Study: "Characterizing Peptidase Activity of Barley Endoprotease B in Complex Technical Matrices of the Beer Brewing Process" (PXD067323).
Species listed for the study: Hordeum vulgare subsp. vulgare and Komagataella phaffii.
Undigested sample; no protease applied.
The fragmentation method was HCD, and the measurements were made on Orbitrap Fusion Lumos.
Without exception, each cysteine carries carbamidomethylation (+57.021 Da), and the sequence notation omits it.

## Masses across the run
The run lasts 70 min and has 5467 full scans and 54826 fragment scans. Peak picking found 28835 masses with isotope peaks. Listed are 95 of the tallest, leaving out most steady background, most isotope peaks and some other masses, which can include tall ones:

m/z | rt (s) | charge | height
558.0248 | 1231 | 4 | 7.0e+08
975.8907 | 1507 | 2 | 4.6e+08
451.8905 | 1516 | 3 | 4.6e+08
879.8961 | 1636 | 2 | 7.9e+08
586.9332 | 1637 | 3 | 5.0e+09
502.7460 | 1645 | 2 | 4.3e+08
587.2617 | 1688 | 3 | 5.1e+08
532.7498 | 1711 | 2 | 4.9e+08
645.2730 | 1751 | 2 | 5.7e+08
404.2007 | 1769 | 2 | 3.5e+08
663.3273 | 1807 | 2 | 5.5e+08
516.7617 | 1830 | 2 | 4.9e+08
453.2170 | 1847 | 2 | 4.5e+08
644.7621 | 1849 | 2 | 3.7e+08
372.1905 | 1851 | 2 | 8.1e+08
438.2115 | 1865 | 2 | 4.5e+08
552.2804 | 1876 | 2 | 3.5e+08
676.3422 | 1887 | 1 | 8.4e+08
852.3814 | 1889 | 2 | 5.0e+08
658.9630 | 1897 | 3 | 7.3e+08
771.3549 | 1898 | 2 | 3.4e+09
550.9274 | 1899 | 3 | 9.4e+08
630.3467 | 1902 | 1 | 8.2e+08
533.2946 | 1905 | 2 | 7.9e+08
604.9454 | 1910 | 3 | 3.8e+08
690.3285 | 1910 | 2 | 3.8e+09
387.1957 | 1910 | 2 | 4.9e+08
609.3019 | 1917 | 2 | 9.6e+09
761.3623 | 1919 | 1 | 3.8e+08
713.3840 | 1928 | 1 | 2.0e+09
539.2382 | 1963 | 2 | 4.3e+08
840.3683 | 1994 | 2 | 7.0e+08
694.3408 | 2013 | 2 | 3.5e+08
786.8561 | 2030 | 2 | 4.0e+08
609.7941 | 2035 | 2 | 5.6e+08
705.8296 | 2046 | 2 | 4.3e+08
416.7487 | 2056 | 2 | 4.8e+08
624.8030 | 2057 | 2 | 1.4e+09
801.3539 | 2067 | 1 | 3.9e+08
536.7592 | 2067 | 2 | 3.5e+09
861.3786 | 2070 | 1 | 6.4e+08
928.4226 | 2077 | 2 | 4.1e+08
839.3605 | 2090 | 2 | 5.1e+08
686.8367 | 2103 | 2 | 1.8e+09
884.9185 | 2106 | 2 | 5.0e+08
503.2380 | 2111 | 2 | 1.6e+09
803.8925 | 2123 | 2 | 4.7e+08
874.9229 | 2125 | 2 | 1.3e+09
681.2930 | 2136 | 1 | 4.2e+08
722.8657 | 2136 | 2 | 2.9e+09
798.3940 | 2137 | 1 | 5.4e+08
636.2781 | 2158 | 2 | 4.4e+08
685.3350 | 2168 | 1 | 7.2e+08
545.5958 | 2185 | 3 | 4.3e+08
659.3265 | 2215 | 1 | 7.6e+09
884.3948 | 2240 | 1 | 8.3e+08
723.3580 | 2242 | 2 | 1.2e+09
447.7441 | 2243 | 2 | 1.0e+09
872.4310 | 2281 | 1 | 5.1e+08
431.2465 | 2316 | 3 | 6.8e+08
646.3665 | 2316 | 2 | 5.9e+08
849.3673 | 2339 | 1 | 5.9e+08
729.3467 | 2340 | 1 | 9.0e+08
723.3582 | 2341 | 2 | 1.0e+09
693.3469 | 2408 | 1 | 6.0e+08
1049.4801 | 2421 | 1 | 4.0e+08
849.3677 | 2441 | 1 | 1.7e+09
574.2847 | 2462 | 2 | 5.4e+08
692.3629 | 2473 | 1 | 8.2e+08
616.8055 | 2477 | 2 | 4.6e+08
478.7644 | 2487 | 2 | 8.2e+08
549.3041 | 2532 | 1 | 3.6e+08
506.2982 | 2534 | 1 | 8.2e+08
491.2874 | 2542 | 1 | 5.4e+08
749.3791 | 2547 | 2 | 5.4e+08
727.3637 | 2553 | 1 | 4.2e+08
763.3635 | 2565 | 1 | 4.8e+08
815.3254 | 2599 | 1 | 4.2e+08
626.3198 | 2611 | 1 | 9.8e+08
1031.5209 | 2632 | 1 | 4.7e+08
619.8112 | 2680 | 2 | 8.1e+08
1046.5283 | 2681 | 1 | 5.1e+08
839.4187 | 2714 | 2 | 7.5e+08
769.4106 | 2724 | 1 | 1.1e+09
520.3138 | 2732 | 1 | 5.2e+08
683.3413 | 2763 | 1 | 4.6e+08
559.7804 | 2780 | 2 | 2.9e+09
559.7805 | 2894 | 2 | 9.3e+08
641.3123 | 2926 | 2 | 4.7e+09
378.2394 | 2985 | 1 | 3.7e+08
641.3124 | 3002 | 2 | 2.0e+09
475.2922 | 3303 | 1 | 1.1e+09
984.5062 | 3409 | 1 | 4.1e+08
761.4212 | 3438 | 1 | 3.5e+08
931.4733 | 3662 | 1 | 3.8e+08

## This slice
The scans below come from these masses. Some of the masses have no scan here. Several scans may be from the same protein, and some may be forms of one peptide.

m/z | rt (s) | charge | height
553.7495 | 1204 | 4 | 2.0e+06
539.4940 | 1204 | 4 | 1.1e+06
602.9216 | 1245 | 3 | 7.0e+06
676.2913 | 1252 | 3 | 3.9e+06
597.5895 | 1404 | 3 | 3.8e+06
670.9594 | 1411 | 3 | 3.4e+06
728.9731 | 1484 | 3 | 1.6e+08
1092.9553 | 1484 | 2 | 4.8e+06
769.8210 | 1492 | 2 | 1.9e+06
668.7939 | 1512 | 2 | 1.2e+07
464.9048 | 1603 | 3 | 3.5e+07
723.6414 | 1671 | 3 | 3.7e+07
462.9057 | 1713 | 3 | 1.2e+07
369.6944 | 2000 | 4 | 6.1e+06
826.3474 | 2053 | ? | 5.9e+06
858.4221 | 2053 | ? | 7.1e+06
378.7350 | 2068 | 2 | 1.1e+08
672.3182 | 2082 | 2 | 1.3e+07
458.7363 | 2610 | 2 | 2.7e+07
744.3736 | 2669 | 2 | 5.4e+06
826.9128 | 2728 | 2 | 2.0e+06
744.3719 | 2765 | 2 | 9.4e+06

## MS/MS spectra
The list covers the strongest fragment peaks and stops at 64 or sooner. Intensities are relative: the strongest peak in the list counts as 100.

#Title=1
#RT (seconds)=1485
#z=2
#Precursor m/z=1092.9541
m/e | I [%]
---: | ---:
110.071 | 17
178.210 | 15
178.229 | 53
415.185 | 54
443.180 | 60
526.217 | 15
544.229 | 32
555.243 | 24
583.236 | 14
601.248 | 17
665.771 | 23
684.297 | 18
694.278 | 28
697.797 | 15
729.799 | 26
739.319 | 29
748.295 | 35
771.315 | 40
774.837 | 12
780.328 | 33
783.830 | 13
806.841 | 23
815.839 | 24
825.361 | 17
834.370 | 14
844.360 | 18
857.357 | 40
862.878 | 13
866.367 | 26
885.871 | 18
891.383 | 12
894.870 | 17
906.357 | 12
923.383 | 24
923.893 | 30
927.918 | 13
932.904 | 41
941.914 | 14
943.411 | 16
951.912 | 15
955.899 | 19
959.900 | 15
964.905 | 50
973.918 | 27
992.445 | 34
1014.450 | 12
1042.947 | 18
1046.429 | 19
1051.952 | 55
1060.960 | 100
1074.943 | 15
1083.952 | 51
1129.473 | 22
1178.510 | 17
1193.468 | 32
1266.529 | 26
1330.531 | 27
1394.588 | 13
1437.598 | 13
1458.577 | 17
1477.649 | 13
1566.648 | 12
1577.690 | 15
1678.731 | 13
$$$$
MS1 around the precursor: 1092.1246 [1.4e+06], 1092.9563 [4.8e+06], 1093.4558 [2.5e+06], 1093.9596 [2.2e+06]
Proposed sequence: [Gln->pyro-Glu]-QHGHTGM[Oxidation]TGTGEHGATATGGTYG
Confidence: confident
Also possible: -
Annotated peaks: 110.071 [imm. H], 415.185 [a4], 443.180 [b4], 526.217 [b5-H2O], 544.229 [b5], 555.243 [y6], 583.236 [b6-H2O], 601.248 [b6], 665.771 [b13^2], 694.278 [b14^2], 729.799 [b15^2], 748.295 [b7], 771.315 [b16-H2O^2], 780.328 [b16^2], 783.830 [y17-H2O^2], 806.841 [b17-H2O^2], 815.839 [b17^2], 857.357 [b18-H2O^2], 862.878 [y19-H2O^2], 866.367 [b18^2], 885.871 [b19-H2O^2], 894.870 [b19^2], 906.357 [b9], 923.383 [b20^2], 923.893 [b20^2 M+1], 943.411 [b10-CH4SO], 959.900 [y21-H2O^2], 964.905 [b21-H2O^2], 973.918 [b21^2], 992.445 [y11], 1046.429 [b11-H2O], 1060.960 [precursor-CH4SO^2], 1083.952 [precursor-H2O^2], 1129.473 [b12-CH4SO], 1178.510 [y13], 1193.468 [b12], 1266.529 [b13-CH4SO], 1330.531 [b13], 1394.588 [b15-CH4SO], 1458.577 [b15], 1566.648 [y17-H2O], 1577.690 [y18-CH4SO], 1678.731 [y19-CH4SO]

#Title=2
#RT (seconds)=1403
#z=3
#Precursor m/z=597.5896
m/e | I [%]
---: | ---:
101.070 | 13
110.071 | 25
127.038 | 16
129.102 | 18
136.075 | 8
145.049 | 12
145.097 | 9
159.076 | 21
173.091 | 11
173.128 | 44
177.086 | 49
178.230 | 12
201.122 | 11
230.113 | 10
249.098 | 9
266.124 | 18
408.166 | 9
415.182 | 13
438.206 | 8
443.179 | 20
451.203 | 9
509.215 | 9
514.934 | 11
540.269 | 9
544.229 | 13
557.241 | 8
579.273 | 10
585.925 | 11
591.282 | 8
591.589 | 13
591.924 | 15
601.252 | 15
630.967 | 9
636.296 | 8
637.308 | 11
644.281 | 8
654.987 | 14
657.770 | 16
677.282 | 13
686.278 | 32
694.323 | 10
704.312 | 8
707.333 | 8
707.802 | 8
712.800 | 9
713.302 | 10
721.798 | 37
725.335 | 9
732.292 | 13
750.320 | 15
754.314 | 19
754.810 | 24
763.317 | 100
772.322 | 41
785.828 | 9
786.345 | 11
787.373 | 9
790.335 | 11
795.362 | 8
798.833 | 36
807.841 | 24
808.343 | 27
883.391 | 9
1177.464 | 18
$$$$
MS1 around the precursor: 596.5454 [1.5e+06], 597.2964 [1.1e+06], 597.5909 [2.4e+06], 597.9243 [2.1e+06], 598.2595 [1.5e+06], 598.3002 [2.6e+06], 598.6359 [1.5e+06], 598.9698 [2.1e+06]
Relative to scan 1, the neutral mass is about 394.15 Da lighter. The peaks in common include that scan's b4, b5 and b6.
Proposed sequence: [Gln->pyro-Glu]-QHGHTGMTGTGEHGATATG
Confidence: confident
Also possible: -
Annotated peaks: 101.070 [imm. Q], 110.071 [imm. H], 145.049 [b3-NH3^2], 145.097 [int(AT-CO)], 159.076 [y2-H2O], 173.091 [int(AT)], 177.086 [y2], 230.113 [y3-H2O], 249.098 [b2], 266.124 [int(HGA)], 408.166 [b8-H2O^2], 415.182 [a4], 443.179 [b4], 451.203 [y10^2], 544.229 [b5], 591.589 [precursor-H2O^3], 591.924 [precursor-NH3^3], 601.252 [b6], 657.770 [b13^2], 677.282 [b14-H2O^2], 686.278 [b14^2], 712.800 [b15-H2O^2], 713.302 [b15-H2O^2 M+1], 721.798 [b15^2], 725.335 [y8-H2O], 732.292 [b7], 763.317 [b16-H2O^2], 772.322 [b16^2], 798.833 [b17-H2O^2], 807.841 [b17^2], 808.343 [b17^2 M+1], 883.391 [y10-H2O], 1177.464 [b12]

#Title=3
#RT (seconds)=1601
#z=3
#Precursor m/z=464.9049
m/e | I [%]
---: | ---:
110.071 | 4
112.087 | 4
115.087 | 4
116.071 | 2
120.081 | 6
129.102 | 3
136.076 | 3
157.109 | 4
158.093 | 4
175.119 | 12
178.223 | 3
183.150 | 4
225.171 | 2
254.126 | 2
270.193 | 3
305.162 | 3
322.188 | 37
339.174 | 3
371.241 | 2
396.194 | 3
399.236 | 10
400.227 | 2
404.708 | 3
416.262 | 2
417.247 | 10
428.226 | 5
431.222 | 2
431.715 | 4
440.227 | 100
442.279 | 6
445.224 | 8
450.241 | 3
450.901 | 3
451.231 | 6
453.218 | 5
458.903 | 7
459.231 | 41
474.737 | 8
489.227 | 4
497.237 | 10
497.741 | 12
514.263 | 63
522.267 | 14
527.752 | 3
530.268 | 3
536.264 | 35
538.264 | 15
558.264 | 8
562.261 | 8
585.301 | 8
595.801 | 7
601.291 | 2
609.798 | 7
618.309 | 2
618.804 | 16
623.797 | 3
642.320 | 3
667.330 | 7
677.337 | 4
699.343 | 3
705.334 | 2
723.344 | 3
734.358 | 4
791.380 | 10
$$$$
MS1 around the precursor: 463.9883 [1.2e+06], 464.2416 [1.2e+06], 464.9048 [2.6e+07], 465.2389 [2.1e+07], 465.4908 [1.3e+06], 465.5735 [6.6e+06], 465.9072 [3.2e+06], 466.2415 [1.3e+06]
Proposed sequence: RLEDAGGRSEFR
Confidence: confident
Also possible: -
Annotated peaks: 112.087 [imm. R-NH3], 120.081 [imm. F], 157.109 [y1-H2O], 158.093 [y1-NH3], 175.119 [y1], 270.193 [b2], 305.162 [y2-NH3], 322.188 [y2], 339.174 [y5-NH3^2], 371.241 [a3], 396.194 [y7-NH3^2], 399.236 [b3], 404.708 [y7^2], 428.226 [b8^2], 431.222 [y8-H2O^2], 431.715 [y8-NH3^2], 440.227 [y8^2], 451.231 [y3], 458.903 [precursor-H2O^3], 459.231 [precursor-NH3^3], 489.227 [y9-NH3^2], 497.237 [b4-NH3], 497.741 [y9^2], 514.263 [b4], 527.752 [b10-NH3^2], 536.264 [b10^2], 538.264 [y4], 562.261 [y10^2], 585.301 [b5], 601.291 [b11-NH3^2], 609.798 [b11^2], 618.804 [y11^2], 642.320 [b6], 677.337 [y5-NH3], 699.343 [b7], 734.358 [y6-NH3], 791.380 [y7-NH3]

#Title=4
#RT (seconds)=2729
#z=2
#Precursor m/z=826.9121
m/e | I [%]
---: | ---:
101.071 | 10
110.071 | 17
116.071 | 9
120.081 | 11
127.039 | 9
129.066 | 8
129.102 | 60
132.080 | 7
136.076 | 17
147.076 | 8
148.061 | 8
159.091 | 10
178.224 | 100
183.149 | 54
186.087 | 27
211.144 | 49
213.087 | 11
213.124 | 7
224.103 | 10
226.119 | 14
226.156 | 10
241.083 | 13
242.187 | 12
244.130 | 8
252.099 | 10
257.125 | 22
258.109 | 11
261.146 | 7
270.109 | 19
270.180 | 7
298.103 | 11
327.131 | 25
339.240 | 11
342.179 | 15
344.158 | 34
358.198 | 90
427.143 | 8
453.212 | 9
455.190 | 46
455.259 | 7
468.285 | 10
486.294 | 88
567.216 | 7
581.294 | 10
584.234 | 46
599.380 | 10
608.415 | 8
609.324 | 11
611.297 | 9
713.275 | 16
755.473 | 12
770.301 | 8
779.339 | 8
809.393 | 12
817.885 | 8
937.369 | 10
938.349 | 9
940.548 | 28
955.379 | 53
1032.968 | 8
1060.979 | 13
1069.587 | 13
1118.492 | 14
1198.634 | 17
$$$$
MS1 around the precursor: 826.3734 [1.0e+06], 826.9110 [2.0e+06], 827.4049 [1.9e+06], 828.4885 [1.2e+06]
Proposed sequence: [Gln->pyro-Glu]-QSAGQEEGQGVIKPIE
Confidence: confident
Also possible: -
Annotated peaks: 101.071 [imm. Q], 129.066 [int(AG)], 148.061 [y1], 183.149 [int(PI-CO)], 186.087 [int(GQ)], 211.144 [int(PI)], 226.156 [int(KP)], 242.187 [int(IK)], 252.099 [b3-H2O], 257.125 [int(AGQ)], 258.109 [int(QE)], 261.146 [y2], 270.109 [b3], 270.180 [int(GVI)], 327.131 [b4], 339.240 [int(IKP)], 342.179 [int(GQGV)], 344.158 [int(SAGQ)], 358.198 [y3], 455.190 [b5], 468.285 [y4-H2O], 486.294 [y4], 584.234 [b6], 599.380 [y5], 713.275 [b7], 755.473 [y7], 770.301 [b8], 937.369 [b10-H2O], 938.349 [b10-NH3], 940.548 [y9], 955.379 [b10], 1069.587 [y10], 1198.634 [y11]

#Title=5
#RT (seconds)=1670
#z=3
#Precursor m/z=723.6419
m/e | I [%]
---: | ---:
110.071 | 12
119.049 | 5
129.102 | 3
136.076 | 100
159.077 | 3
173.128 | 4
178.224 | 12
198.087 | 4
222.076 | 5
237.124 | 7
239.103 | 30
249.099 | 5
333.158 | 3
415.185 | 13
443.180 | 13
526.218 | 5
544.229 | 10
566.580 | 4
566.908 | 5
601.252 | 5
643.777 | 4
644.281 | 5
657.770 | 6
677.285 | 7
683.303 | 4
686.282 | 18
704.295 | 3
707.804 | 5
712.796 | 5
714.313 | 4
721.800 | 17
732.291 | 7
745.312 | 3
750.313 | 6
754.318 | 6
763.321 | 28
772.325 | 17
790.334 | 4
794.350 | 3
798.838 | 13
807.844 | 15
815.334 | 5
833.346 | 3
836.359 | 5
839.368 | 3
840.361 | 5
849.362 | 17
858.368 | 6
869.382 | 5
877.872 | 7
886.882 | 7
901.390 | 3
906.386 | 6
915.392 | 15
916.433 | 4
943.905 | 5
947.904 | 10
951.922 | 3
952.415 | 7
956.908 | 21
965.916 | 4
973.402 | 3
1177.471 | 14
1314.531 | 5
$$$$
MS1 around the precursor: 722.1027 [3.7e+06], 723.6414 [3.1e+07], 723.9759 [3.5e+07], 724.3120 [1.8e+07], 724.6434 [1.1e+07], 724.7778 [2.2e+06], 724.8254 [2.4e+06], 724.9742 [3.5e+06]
Relative to scan 1, the neutral mass is about 15.99 Da lighter. Recurring here: scan 1's b4, b5 and b6. Shifted by that mass, divided by the ion's charge: scan 1's b7 to 732.291, b12 to 1177.471, b13 to 1314.531, b13^2 to 657.770, b14^2 to 686.282.
Proposed sequence: [Gln->pyro-Glu]-QHGHTGMTGTGEHGATATGGTYG
Confidence: confident
Also possible: -
Annotated peaks: 110.071 [imm. H], 136.076 [imm. Y], 159.077 [int(TG)], 239.103 [y2], 249.099 [b2], 415.185 [a4], 443.180 [b4], 526.218 [b5-H2O], 544.229 [b5], 601.252 [b6], 657.770 [b13^2], 677.285 [b14-H2O^2], 686.282 [b14^2], 704.295 [a7], 712.796 [b15-H2O^2], 721.800 [b15^2], 732.291 [b7], 763.321 [b16-H2O^2], 772.325 [b16^2], 798.838 [b17-H2O^2], 807.844 [b17^2], 815.334 [b8-H2O], 833.346 [b8], 849.362 [b18-H2O^2], 858.368 [b18^2], 877.872 [b19-H2O^2], 886.882 [b19^2], 906.386 [b20-H2O^2], 915.392 [b20^2], 956.908 [b21-H2O^2], 965.916 [b21^2], 973.402 [b10-H2O], 1177.471 [b12], 1314.531 [b13]

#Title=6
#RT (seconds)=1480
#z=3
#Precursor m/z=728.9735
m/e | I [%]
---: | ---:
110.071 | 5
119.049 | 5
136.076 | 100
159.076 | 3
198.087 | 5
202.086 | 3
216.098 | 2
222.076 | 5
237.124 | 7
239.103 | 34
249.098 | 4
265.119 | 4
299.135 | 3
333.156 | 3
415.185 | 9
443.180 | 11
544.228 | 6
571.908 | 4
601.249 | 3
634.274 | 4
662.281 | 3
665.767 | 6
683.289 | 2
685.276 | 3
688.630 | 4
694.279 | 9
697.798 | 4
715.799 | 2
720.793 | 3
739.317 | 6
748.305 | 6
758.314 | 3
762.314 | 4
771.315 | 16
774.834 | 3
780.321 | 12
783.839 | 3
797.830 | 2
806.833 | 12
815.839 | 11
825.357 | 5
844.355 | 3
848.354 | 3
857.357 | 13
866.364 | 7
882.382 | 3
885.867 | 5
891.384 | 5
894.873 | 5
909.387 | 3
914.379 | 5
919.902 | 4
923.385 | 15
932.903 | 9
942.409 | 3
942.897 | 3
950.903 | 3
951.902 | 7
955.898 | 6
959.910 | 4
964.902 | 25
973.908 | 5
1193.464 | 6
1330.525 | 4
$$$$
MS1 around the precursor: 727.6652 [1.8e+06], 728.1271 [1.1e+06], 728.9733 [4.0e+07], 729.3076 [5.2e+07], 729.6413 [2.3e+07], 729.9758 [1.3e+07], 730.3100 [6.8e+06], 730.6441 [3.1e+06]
Same neutral mass as scan 1, in a different charge state and at about the same time. Recurring here: that scan's b13^2, b14^2, b16^2, b17^2, b18^2, b19^2, b20^2 and b21^2.
Proposed sequence: [Gln->pyro-Glu]-QHGHTGM[Oxidation]TGTGEHGATATGGTYG
Confidence: confident
Also possible: -
Annotated peaks: 110.071 [imm. H], 136.076 [imm. Y], 159.076 [int(TG)], 198.087 [int(GTG-H2O)], 216.098 [int(GTG)], 237.124 [int(TY-CO)], 239.103 [y2], 249.098 [b2], 265.119 [int(TY)], 415.185 [a4], 443.180 [b4], 544.228 [b5], 601.249 [b6], 665.767 [b13^2], 685.276 [b14-H2O^2], 694.279 [b14^2], 720.793 [b15-H2O^2], 771.315 [b16-H2O^2], 780.321 [b16^2], 806.833 [b17-H2O^2], 815.839 [b17^2], 857.357 [b18-H2O^2], 866.364 [b18^2], 885.867 [b19-H2O^2], 894.873 [b19^2], 914.379 [b20-H2O^2], 923.385 [b20^2], 959.910 [y21-H2O^2], 964.902 [b21-H2O^2], 973.908 [b21^2], 1193.464 [b12], 1330.525 [b13]

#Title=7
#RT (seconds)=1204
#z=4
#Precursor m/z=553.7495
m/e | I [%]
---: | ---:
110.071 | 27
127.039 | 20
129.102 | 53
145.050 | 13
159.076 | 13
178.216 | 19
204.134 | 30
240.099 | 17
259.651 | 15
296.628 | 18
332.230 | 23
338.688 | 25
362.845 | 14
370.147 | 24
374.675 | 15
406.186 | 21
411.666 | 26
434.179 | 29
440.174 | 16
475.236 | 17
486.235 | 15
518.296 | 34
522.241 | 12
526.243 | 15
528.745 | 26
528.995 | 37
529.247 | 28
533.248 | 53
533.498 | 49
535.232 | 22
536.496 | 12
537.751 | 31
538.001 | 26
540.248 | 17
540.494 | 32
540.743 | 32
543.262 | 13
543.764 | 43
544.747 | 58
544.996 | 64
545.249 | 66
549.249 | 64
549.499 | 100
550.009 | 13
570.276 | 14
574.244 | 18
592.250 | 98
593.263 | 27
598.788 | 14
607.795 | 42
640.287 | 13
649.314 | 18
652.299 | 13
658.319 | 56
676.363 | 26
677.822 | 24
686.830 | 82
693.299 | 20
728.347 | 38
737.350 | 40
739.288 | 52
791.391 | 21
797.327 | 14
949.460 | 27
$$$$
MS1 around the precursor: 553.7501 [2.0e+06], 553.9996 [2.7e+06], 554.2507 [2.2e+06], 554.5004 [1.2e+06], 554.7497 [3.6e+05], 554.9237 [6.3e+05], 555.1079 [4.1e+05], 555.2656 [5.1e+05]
Proposed sequence: [Gln->pyro-Glu]-QQGHTGM[Oxidation]TGTGAHGTDGTGEKKG
Confidence: confident
Also possible: -
Annotated peaks: 110.071 [imm. H], 159.076 [int(TG)], 204.134 [y2], 240.099 [b2], 259.651 [y5^2], 296.628 [b6^2], 332.230 [y3], 338.688 [y7^2], 362.845 [y11^3], 370.147 [b7^2], 406.186 [a4], 411.666 [b8-H2O^2], 434.179 [b4], 440.174 [b9-H2O^2], 475.236 [y10^2], 518.296 [y5], 535.232 [b5], 537.751 [precursor-CH4SO^4], 538.001 [precursor-CH4SO^4 M+1], 543.764 [y11^2], 549.249 [precursor-H2O^4], 549.499 [precursor-NH3^4], 570.276 [y12-H2O^2], 574.244 [b6-H2O], 592.250 [b6], 598.788 [y13-H2O^2], 607.795 [y13^2], 649.314 [y14-H2O^2], 658.319 [y14^2], 676.363 [y7], 677.822 [y15-H2O^2], 686.830 [y15^2], 728.347 [y16-H2O^2], 737.350 [y16^2], 739.288 [b7], 791.391 [y8], 797.327 [b17^2], 949.460 [y10]

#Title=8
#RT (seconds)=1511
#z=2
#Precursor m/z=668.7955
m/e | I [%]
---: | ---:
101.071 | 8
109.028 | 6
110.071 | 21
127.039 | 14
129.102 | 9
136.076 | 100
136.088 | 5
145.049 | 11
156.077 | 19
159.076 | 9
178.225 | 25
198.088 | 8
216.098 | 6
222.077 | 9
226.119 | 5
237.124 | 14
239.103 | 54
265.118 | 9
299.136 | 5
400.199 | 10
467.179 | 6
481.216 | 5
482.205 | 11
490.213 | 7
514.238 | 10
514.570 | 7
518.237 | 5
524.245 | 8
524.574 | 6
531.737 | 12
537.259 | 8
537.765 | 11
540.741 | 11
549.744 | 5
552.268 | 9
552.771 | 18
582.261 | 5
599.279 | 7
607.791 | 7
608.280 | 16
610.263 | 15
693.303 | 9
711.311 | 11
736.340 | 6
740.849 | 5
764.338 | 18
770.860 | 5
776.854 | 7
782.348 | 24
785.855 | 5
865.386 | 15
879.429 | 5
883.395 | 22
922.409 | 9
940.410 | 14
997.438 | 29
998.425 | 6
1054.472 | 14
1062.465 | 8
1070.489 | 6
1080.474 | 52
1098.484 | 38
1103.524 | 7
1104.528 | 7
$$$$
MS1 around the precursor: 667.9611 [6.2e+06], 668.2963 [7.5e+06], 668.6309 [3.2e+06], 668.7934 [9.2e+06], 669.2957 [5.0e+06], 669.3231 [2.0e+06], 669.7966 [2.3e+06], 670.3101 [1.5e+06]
Relative to scan 5, this peptide measures about 832.33 Da lighter. The peaks in common include that scan's y2. Moved by the same mass, divided by the ion's charge: scan 5's b13 to 482.205 (b5 here), b21^2 to 549.744 (b13^2 here).
Proposed sequence: GTGEHGATATGGTYG
Confidence: confident
Also possible: -
Annotated peaks: 110.071 [imm. H], 136.076 [imm. Y], 159.076 [b2], 198.088 [b3-H2O], 216.098 [b3], 237.124 [int(TY-CO)], 239.103 [y2], 265.118 [int(TY)], 482.205 [b5], 490.213 [b12-H2O^2], 540.741 [b13-H2O^2], 549.744 [b13^2], 582.261 [a7], 608.280 [y7-H2O], 610.263 [b7], 693.303 [b8-H2O], 711.311 [b8], 764.338 [b9-H2O], 782.348 [b9], 865.386 [b10-H2O], 883.395 [b10], 922.409 [b11-H2O], 940.410 [b11], 997.438 [b12], 1070.489 [a13], 1080.474 [b13-H2O], 1098.484 [b13]

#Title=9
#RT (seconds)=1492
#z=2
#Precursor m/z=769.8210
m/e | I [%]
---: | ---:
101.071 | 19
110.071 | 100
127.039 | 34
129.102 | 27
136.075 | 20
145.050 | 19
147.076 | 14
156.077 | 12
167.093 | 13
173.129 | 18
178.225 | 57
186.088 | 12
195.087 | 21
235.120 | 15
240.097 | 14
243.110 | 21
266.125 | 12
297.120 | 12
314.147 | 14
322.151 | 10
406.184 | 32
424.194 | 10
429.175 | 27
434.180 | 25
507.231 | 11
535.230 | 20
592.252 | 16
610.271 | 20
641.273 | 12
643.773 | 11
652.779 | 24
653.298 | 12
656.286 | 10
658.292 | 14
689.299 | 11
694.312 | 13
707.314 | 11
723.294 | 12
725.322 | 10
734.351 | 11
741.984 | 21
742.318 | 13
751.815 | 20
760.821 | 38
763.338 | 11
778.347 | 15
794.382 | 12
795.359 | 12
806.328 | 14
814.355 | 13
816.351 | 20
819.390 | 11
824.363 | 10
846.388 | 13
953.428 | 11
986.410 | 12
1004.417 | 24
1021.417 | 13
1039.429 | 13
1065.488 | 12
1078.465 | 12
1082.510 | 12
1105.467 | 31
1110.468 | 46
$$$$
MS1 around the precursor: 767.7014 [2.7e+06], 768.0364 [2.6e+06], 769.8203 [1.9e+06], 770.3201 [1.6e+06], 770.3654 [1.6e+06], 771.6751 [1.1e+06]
Against scan 7, the neutral mass is about 673.34 Da lighter. Recurring here: that scan's b2, b4, b5 and b6.
Proposed sequence: [Gln->pyro-Glu]-QQGHTGMTGTGAHGTD
Confidence: confident
Also possible: -
Annotated peaks: 101.071 [imm. Q], 110.071 [imm. H], 167.093 [int(GH-CO)], 186.088 [int(QG)], 195.087 [int(GH)], 240.097 [b2], 266.125 [int(GAH)], 297.120 [b3], 406.184 [a4], 424.194 [int(QGHT)], 429.175 [y4], 434.180 [b4], 507.231 [a5], 535.230 [b5], 592.252 [b6], 641.273 [y14-H2O^2], 643.773 [b14-H2O^2], 652.779 [b14^2], 658.292 [y7], 723.294 [b7], 760.821 [precursor-H2O^2], 806.328 [b8-H2O], 816.351 [y9], 986.410 [y11-H2O], 1004.417 [y11], 1021.417 [b11-H2O], 1039.429 [b11], 1105.467 [y12], 1110.468 [b12]

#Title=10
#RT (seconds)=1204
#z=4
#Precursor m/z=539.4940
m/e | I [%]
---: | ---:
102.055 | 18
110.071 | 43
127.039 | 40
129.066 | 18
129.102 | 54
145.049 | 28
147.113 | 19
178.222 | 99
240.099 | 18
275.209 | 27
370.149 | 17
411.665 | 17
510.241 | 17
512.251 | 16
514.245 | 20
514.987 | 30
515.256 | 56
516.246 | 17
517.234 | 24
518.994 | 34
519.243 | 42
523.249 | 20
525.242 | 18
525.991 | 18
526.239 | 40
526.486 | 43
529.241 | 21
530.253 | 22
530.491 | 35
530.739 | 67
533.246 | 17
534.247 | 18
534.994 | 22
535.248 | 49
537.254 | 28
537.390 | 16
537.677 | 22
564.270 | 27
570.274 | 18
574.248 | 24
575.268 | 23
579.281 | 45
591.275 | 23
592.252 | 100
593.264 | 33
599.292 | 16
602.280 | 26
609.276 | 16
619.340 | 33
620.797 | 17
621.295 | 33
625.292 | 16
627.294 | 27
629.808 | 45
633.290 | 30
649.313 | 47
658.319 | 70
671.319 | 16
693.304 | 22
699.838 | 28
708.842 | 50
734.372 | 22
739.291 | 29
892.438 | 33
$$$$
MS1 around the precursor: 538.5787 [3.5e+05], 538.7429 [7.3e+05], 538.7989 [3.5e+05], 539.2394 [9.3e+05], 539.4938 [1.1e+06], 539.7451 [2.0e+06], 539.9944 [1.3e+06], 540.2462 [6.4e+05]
Relative to scan 7, the neutral mass is about 57.02 Da lighter. Shared peaks include scan 7's b2, b6, b7 and b7^2. Shifted by that mass: that scan's y2 to 147.113 (y1 here), y3 to 275.209 (y2 here), y7 to 619.340 (y6 here), y8 to 734.372 (y7 here), y10 to 892.438 (y9 here).
Proposed sequence: [Gln->pyro-Glu]-QQGHTGM[Oxidation]TGTGAHGTDGTGEKK
Confidence: confident
Also possible: -
Annotated peaks: 102.055 [imm. E], 110.071 [imm. H], 129.066 [int(GA)], 129.102 [y1-H2O], 147.113 [y1], 240.099 [b2], 275.209 [y2], 370.149 [b7^2], 411.665 [b8-H2O^2], 515.256 [y10^2], 534.994 [precursor-H2O^4], 535.248 [precursor-H2O^4 M+1], 570.274 [y12-H2O^2], 574.248 [b6-H2O], 579.281 [y12^2], 592.252 [b6], 619.340 [y6], 620.797 [y13-H2O^2], 621.295 [y13-NH3^2], 629.808 [y13^2], 649.313 [y14-H2O^2], 658.319 [y14^2], 699.838 [y15-H2O^2], 708.842 [y15^2], 734.372 [y7], 739.291 [b7], 892.438 [y9]

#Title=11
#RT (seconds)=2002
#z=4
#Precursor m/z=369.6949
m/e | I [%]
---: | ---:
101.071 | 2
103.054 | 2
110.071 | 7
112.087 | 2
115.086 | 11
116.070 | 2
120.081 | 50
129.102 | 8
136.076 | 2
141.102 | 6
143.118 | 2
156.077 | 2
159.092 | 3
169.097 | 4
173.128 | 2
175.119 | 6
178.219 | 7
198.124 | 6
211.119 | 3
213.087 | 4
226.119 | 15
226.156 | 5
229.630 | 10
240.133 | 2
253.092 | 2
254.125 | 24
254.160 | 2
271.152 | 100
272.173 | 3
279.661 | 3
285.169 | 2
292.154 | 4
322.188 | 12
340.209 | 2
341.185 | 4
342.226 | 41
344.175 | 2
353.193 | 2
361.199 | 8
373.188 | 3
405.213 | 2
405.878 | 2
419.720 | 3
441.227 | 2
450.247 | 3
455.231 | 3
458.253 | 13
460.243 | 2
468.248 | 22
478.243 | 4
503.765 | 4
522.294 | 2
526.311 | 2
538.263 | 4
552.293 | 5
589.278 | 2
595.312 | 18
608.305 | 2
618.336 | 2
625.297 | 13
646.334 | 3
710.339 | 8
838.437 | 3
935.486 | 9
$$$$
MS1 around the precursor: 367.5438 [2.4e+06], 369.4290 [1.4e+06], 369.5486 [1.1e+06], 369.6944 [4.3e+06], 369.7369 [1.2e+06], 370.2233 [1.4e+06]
Proposed sequence: FPQPAPKDHPWR
Confidence: confident
Also possible: -
Annotated peaks: 101.071 [imm. Q], 110.071 [imm. H], 112.087 [imm. R-NH3], 120.081 [imm. F], 159.092 [imm. W], 175.119 [y1], 229.630 [y3^2], 341.185 [int(PKD)], 344.175 [y2-NH3], 361.199 [y2], 373.188 [b3], 419.720 [y6^2], 441.227 [b8^2], 458.253 [y3], 468.248 [y7^2], 478.243 [int(PKDH)], 503.765 [y8^2], 552.293 [y9^2], 595.312 [y4], 646.334 [int(PAPKDH)], 710.339 [y5], 838.437 [y6], 935.486 [y7]

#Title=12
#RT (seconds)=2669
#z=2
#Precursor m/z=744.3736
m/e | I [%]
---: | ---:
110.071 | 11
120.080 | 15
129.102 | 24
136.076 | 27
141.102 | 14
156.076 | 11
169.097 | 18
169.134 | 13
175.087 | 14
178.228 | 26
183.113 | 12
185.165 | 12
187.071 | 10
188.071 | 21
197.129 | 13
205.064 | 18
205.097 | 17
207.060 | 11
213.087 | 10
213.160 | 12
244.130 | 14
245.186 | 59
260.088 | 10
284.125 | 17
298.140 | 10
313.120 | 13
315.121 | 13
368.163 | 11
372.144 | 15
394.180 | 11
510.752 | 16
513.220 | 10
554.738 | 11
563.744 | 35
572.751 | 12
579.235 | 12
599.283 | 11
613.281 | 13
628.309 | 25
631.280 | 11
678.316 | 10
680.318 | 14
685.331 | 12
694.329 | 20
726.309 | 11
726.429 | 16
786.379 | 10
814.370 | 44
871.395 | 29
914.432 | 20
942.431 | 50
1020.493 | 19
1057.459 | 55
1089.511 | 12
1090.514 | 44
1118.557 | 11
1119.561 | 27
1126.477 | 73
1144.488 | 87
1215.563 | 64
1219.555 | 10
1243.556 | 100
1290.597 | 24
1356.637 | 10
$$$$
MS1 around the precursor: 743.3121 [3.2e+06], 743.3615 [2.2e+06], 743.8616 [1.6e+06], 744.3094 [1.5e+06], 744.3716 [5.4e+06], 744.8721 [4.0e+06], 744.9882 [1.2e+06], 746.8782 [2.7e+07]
Proposed sequence: VRGEGEGEGADSVLL
Confidence: confident
Also possible: -
Annotated peaks: 185.165 [int(VL-CO)], 187.071 [int(GE)], 213.160 [int(VL)], 245.186 [y2], 563.744 [b12-H2O^2], 572.751 [b12^2], 613.281 [b13-H2O^2], 628.309 [b6], 685.331 [b7], 786.379 [a8], 814.370 [b8], 871.395 [b9], 914.432 [a10], 942.431 [b10], 1057.459 [b11], 1126.477 [b12-H2O], 1144.488 [b12], 1215.563 [a13], 1243.556 [b13], 1356.637 [b14]

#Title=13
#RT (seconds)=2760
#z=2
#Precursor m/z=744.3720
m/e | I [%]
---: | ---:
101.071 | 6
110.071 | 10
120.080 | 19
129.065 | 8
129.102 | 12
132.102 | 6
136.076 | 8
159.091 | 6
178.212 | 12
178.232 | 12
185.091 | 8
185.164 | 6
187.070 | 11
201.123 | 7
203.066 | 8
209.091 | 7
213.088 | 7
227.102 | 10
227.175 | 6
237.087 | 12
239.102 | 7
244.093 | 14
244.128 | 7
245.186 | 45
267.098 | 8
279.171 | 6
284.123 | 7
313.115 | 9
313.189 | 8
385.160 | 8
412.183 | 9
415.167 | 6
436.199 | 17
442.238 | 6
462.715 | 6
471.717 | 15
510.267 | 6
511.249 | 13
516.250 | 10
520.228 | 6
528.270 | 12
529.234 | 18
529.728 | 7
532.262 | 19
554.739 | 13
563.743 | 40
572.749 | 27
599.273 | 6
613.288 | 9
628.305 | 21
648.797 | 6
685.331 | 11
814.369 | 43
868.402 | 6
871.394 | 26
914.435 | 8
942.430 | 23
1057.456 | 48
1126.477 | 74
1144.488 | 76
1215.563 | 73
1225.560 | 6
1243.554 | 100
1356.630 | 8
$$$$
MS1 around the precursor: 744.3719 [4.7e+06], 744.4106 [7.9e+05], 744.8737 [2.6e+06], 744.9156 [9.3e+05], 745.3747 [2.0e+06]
The same precursor as scan 12, but 2 min later. Recurring here: scan 12's b9, b10, b11, b12, b12^2, b13, b14 and y2.
Proposed sequence: VRGEGEGEGADSVLL
Confidence: confident
Also possible: -
Annotated peaks: 101.071 [int(GA-CO)], 129.065 [int(GA)], 132.102 [y1], 187.070 [int(GE)], 203.066 [int(DS)], 227.175 [y2-H2O], 244.093 [int(GEG)], 245.186 [y2], 436.199 [b9^2], 442.238 [b4], 462.715 [b10-H2O^2], 471.717 [b10^2], 520.228 [b11-H2O^2], 529.234 [b11^2], 563.743 [b12-H2O^2], 572.749 [b12^2], 628.305 [b6], 685.331 [b7], 814.369 [b8], 871.394 [b9], 914.435 [a10], 942.430 [b10], 1057.456 [b11], 1126.477 [b12-H2O], 1144.488 [b12], 1215.563 [a13], 1243.554 [b13], 1356.630 [b14]

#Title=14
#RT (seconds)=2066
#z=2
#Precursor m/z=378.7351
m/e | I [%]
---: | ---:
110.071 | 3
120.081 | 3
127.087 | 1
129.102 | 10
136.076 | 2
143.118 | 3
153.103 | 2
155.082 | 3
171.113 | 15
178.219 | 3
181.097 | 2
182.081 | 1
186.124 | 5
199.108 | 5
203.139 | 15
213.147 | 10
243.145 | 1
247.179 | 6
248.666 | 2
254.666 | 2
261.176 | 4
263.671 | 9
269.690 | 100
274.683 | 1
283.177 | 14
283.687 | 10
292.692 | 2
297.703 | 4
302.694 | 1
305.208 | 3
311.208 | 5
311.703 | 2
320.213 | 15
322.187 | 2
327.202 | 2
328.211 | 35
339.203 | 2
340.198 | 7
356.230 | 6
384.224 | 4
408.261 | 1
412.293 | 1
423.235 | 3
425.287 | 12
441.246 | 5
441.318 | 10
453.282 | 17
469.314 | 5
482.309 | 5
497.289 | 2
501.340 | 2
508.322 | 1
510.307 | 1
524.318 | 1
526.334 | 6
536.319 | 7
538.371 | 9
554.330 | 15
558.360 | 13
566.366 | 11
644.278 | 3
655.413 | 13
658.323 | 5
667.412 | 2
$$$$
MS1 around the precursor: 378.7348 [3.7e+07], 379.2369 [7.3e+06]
Proposed sequence: unassigned

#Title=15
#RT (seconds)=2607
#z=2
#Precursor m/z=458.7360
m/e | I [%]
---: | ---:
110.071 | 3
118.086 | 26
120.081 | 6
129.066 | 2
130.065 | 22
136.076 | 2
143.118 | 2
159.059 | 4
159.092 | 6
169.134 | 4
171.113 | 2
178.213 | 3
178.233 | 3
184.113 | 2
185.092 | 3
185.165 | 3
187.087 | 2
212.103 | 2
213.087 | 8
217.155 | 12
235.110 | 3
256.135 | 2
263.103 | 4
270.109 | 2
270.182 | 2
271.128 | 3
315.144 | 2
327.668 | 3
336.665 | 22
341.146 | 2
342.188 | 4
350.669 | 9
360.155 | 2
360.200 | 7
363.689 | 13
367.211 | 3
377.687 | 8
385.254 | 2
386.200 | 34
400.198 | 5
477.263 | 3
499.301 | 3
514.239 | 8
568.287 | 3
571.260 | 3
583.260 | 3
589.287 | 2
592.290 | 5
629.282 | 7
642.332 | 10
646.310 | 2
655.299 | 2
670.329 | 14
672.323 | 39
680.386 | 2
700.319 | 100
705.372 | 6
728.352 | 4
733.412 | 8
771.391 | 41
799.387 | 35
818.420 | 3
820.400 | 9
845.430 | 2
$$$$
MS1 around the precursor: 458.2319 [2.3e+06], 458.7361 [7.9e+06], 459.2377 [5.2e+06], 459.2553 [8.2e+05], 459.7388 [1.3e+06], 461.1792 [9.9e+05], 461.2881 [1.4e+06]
Proposed sequence: AGGRDGWVV
Confidence: fairly confident
Also possible: -
Annotated peaks: 118.086 [y1], 129.066 [b2], 159.092 [imm. W], 217.155 [y2], 342.188 [b4], 400.198 [b8^2], 514.239 [b6], 672.323 [a7], 700.319 [b7], 771.391 [a8], 799.387 [b8], 845.430 [y8]

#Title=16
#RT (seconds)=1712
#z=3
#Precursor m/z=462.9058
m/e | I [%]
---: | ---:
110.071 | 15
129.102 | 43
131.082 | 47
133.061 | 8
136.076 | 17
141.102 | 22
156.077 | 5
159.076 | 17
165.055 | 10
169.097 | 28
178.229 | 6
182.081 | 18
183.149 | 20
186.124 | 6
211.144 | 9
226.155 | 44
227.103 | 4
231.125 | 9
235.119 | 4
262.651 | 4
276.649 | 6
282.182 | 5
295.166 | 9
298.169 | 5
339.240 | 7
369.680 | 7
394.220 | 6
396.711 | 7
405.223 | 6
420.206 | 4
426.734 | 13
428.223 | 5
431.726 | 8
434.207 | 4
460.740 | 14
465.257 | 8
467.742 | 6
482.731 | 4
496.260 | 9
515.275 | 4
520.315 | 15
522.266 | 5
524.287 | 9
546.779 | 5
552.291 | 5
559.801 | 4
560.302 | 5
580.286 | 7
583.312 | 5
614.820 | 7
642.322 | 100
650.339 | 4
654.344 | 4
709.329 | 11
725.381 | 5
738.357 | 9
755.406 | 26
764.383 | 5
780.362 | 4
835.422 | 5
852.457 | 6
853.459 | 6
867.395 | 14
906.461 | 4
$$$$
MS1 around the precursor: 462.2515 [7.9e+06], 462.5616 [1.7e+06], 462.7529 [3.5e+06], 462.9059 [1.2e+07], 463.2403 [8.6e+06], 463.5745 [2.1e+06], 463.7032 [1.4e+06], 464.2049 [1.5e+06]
Proposed sequence: SAGKHAADEPKLY
Confidence: confident
Also possible: -
Annotated peaks: 110.071 [imm. H], 131.082 [a2], 136.076 [imm. Y], 159.076 [b2], 182.081 [y1], 276.649 [b6^2], 295.166 [y2], 339.240 [int(PKL)], 369.680 [b8^2], 394.220 [int(AGKH)], 434.207 [b9^2], 482.731 [b10^2], 520.315 [y4], 522.266 [y9^2], 546.779 [b11^2], 552.291 [b6], 614.820 [y11^2], 650.339 [y12^2], 738.357 [b8], 764.383 [y6], 835.422 [y7], 867.395 [b9], 906.461 [y8]

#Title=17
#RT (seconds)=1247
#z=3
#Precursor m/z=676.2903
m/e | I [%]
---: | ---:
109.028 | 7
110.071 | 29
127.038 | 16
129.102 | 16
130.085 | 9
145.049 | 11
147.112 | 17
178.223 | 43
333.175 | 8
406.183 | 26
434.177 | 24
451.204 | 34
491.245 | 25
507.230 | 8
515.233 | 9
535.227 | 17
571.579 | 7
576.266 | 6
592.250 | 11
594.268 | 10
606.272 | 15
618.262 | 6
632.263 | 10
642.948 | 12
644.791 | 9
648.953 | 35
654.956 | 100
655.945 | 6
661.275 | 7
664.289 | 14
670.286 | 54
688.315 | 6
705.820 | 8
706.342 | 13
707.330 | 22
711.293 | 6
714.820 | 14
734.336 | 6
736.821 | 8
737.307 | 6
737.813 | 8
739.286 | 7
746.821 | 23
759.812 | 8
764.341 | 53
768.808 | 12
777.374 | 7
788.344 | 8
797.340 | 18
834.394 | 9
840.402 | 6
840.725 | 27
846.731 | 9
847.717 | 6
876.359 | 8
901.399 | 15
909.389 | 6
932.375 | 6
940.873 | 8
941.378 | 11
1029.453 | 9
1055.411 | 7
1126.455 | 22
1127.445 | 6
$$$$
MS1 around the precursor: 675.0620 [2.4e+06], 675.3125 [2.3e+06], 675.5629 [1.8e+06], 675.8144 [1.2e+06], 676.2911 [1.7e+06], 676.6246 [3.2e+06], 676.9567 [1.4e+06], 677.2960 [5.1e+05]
Against scan 10, the neutral mass is about 128.10 Da lighter. The peaks in common include scan 10's b6, b7 and y1. Moved by the same mass, divided by the ion's charge: scan 10's y6 to 491.245 (y5 here), y7 to 606.272 (y6 here), y9 to 764.341 (y8 here), y10^2 to 451.204 (y9^2 here), y12^2 to 515.233 (y11^2 here).
Proposed sequence: [Gln->pyro-Glu]-QQGHTGM[Oxidation]TGTGAHGTDGTGEK
Confidence: confident
Also possible: -
Annotated peaks: 110.071 [imm. H], 129.102 [y1-H2O], 130.085 [y1-NH3], 147.112 [y1], 333.175 [y3], 406.183 [a4], 434.177 [b4], 451.204 [y9^2], 491.245 [y5], 507.230 [a5], 515.233 [y11^2], 535.227 [b5], 592.250 [b6], 594.268 [y13^2], 606.272 [y6], 632.263 [b13^2], 644.791 [y14^2], 654.956 [precursor-CH4SO^3], 670.286 [precursor-H2O^3], 707.330 [y7], 711.293 [b15^2], 714.820 [y16-CH4SO^2], 737.813 [y16-H2O^2], 739.286 [b7], 746.821 [y16^2], 759.812 [b16-H2O^2], 764.341 [y8], 768.808 [b16^2], 788.344 [y17-H2O^2], 797.340 [y17^2], 876.359 [b19^2], 901.399 [y9], 932.375 [b20-NH3^2], 940.873 [b20^2], 941.378 [b20^2 M+1], 1029.453 [y11], 1055.411 [b11], 1126.455 [b12]

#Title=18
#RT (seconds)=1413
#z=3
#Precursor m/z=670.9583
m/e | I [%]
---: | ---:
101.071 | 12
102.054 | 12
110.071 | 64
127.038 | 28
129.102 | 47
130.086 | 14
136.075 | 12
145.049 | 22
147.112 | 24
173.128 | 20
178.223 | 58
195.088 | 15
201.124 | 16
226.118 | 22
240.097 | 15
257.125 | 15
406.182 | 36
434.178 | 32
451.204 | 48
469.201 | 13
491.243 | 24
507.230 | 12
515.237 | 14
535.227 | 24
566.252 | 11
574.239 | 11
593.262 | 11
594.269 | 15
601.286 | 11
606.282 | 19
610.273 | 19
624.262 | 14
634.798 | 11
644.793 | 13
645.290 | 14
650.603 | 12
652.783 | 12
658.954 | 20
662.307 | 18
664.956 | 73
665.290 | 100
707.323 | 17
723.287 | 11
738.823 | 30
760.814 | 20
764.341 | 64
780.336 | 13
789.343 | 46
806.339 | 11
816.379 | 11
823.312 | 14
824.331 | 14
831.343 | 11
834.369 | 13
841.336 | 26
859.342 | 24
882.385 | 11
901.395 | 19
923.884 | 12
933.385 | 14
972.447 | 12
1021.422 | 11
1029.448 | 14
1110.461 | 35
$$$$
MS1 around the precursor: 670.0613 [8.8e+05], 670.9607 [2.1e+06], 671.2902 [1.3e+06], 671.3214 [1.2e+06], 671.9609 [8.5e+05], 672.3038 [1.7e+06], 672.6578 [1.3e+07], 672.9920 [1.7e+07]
Against scan 17, the neutral mass is about 16.00 Da lighter. The peaks in common include scan 17's y7, y8, y9, y9^2, y11, y11^2, y13^2 and y14^2. Shifted by that mass, divided by the ion's charge: that scan's b7 to 723.287, b12 to 1110.461, b13^2 to 624.262, b16^2 to 760.814, y16^2 to 738.823.
Proposed sequence: [Gln->pyro-Glu]-QQGHTGMTGTGAHGTDGTGEK
Confidence: confident
Also possible: -
Annotated peaks: 101.071 [imm. Q], 102.054 [imm. E], 110.071 [imm. H], 129.102 [y1-H2O], 130.086 [y1-NH3], 147.112 [y1], 195.088 [int(GH)], 240.097 [b2], 406.182 [a4], 434.178 [b4], 451.204 [y9^2], 491.243 [y5], 507.230 [a5], 515.237 [y11^2], 535.227 [b5], 574.239 [b6-H2O], 594.269 [y13^2], 606.282 [y6], 624.262 [b13^2], 644.793 [y14^2], 645.290 [y14^2 M+1], 652.783 [b14^2], 664.956 [precursor-H2O^3], 665.290 [precursor-NH3^3], 707.323 [y7], 723.287 [b7], 738.823 [y16^2], 760.814 [b16^2], 764.341 [y8], 780.336 [y17-H2O^2], 789.343 [y17^2], 806.339 [b8-H2O], 824.331 [b8], 831.343 [b18-NH3^2], 859.342 [b19-H2O^2], 901.395 [y9], 923.884 [b20-H2O^2], 972.447 [y10], 1021.422 [b11-H2O], 1029.448 [y11], 1110.461 [b12]

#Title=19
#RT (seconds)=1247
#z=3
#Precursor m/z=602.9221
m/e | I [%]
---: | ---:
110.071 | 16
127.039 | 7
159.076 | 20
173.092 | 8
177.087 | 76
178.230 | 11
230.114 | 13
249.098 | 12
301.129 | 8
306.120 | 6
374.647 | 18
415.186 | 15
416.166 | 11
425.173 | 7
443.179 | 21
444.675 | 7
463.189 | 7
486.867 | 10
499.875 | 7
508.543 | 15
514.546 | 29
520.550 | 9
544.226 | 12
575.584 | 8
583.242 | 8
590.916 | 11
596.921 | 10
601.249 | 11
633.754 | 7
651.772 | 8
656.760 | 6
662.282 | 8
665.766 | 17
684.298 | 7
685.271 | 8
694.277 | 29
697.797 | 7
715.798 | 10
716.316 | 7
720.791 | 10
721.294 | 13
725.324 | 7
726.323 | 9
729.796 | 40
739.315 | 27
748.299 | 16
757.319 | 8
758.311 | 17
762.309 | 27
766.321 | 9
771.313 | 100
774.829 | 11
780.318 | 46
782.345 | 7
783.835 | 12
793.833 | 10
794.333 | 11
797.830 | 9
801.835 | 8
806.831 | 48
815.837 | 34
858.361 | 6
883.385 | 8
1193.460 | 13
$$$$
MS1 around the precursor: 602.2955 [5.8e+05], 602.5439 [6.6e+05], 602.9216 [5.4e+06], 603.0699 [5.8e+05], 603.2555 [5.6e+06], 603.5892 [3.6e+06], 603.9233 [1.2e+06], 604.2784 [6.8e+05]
Compared with scan 2, the neutral mass is about 16.00 Da heavier. Shared peaks include that scan's b2, b4, b5, b6 and y2. Shifted by that mass, divided by the ion's charge: that scan's b12 to 1193.460, b13^2 to 665.766, b14^2 to 694.277, b15^2 to 729.796, b16^2 to 780.318.
Proposed sequence: [Gln->pyro-Glu]-QHGHTGM[Oxidation]TGTGEHGATATG
Confidence: confident
Also possible: -
Annotated peaks: 110.071 [imm. H], 159.076 [y2-H2O], 173.092 [int(AT)], 177.087 [y2], 230.114 [y3-H2O], 249.098 [b2], 301.129 [b6^2], 306.120 [b3], 374.647 [b7^2], 415.186 [a4], 416.166 [b8-H2O^2], 425.173 [b8^2], 443.179 [b4], 444.675 [b9-H2O^2], 544.226 [b5], 583.242 [b6-H2O], 596.921 [precursor-H2O^3], 601.249 [b6], 656.760 [b13-H2O^2], 665.766 [b13^2], 685.271 [b14-H2O^2], 694.277 [b14^2], 720.791 [b15-H2O^2], 721.294 [b15-H2O^2 M+1], 725.324 [y8-H2O], 729.796 [b15^2], 771.313 [b16-H2O^2], 780.318 [b16^2], 782.345 [y9-H2O], 806.831 [b17-H2O^2], 815.837 [b17^2], 883.385 [y10-H2O], 1193.460 [b12]

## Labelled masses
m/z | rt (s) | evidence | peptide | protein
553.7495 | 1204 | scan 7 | [Gln->pyro-Glu]-QQGHTGM[Oxidation]TGTGAHGTDGTGEKKG | Predicted protein (F2CRC9)
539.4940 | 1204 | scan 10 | [Gln->pyro-Glu]-QQGHTGM[Oxidation]TGTGAHGTDGTGEKK | Predicted protein (F2CRC9)
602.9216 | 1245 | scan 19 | [Gln->pyro-Glu]-QHGHTGM[Oxidation]TGTGEHGATATG | Predicted protein (F2CRC9)
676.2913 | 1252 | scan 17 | [Gln->pyro-Glu]-QQGHTGM[Oxidation]TGTGAHGTDGTGEK | Predicted protein (F2CRC9)
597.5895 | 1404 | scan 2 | [Gln->pyro-Glu]-QHGHTGMTGTGEHGATATG | Predicted protein (F2CRC9)
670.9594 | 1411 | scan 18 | [Gln->pyro-Glu]-QQGHTGMTGTGAHGTDGTGEK | Predicted protein (F2CRC9)
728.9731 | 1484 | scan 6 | [Gln->pyro-Glu]-QHGHTGM[Oxidation]TGTGEHGATATGGTYG | Predicted protein (F2CRC9)
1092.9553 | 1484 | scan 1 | [Gln->pyro-Glu]-QHGHTGM[Oxidation]TGTGEHGATATGGTYG | Predicted protein (F2CRC9)
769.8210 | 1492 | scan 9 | [Gln->pyro-Glu]-QQGHTGMTGTGAHGTD | Predicted protein (F2CRC9)
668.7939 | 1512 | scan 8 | GTGEHGATATGGTYG | Predicted protein (F2CRC9)
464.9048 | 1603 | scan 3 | RLEDAGGRSEFR | Phytocyanin domain-containing protein (A0A8I6X3E8)
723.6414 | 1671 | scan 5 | [Gln->pyro-Glu]-QHGHTGMTGTGEHGATATGGTYG | Predicted protein (F2CRC9)
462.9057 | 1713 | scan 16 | SAGKHAADEPKLY | FDH1
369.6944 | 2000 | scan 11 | FPQPAPKDHPWR | FDH1
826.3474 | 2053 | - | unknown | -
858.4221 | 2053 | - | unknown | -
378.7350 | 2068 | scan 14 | unknown | -
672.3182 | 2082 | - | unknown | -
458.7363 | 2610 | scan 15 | AGGRDGWVV | Phytocyanin domain-containing protein (A0A8I6X3E8)
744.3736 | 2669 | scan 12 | VRGEGEGEGADSVLL | Phytocyanin domain-containing protein (A0A8I6X3E8)
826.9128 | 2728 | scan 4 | [Gln->pyro-Glu]-QSAGQEEGQGVIKPIE | Uncharacterized protein (A0A8I6Y016)
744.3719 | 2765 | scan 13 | VRGEGEGEGADSVLL | Phytocyanin domain-containing protein (A0A8I6X3E8)

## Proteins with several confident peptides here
- Scans 1, 2, 5, 6, 7, 8, 9, 10, 17, 18 and 19: 7 peptides of Predicted protein (F2CRC9, Hordeum vulgare). These scans cover residues 103-148 of its 161 residues.
- Scans 3, 12, 13 and 15: 3 peptides of Phytocyanin domain-containing protein (LOC123440248, A0A8I6X3E8, Hordeum vulgare). These scans cover residues 28-36, 60-74 and 91-102 of its 224 residues.
- Scans 11 and 16: 2 peptides of Formate dehydrogenase (FDH1, F2QUY2, Komagataella phaffii). These scans cover residues 9-21 and 285-296 of its 365 residues.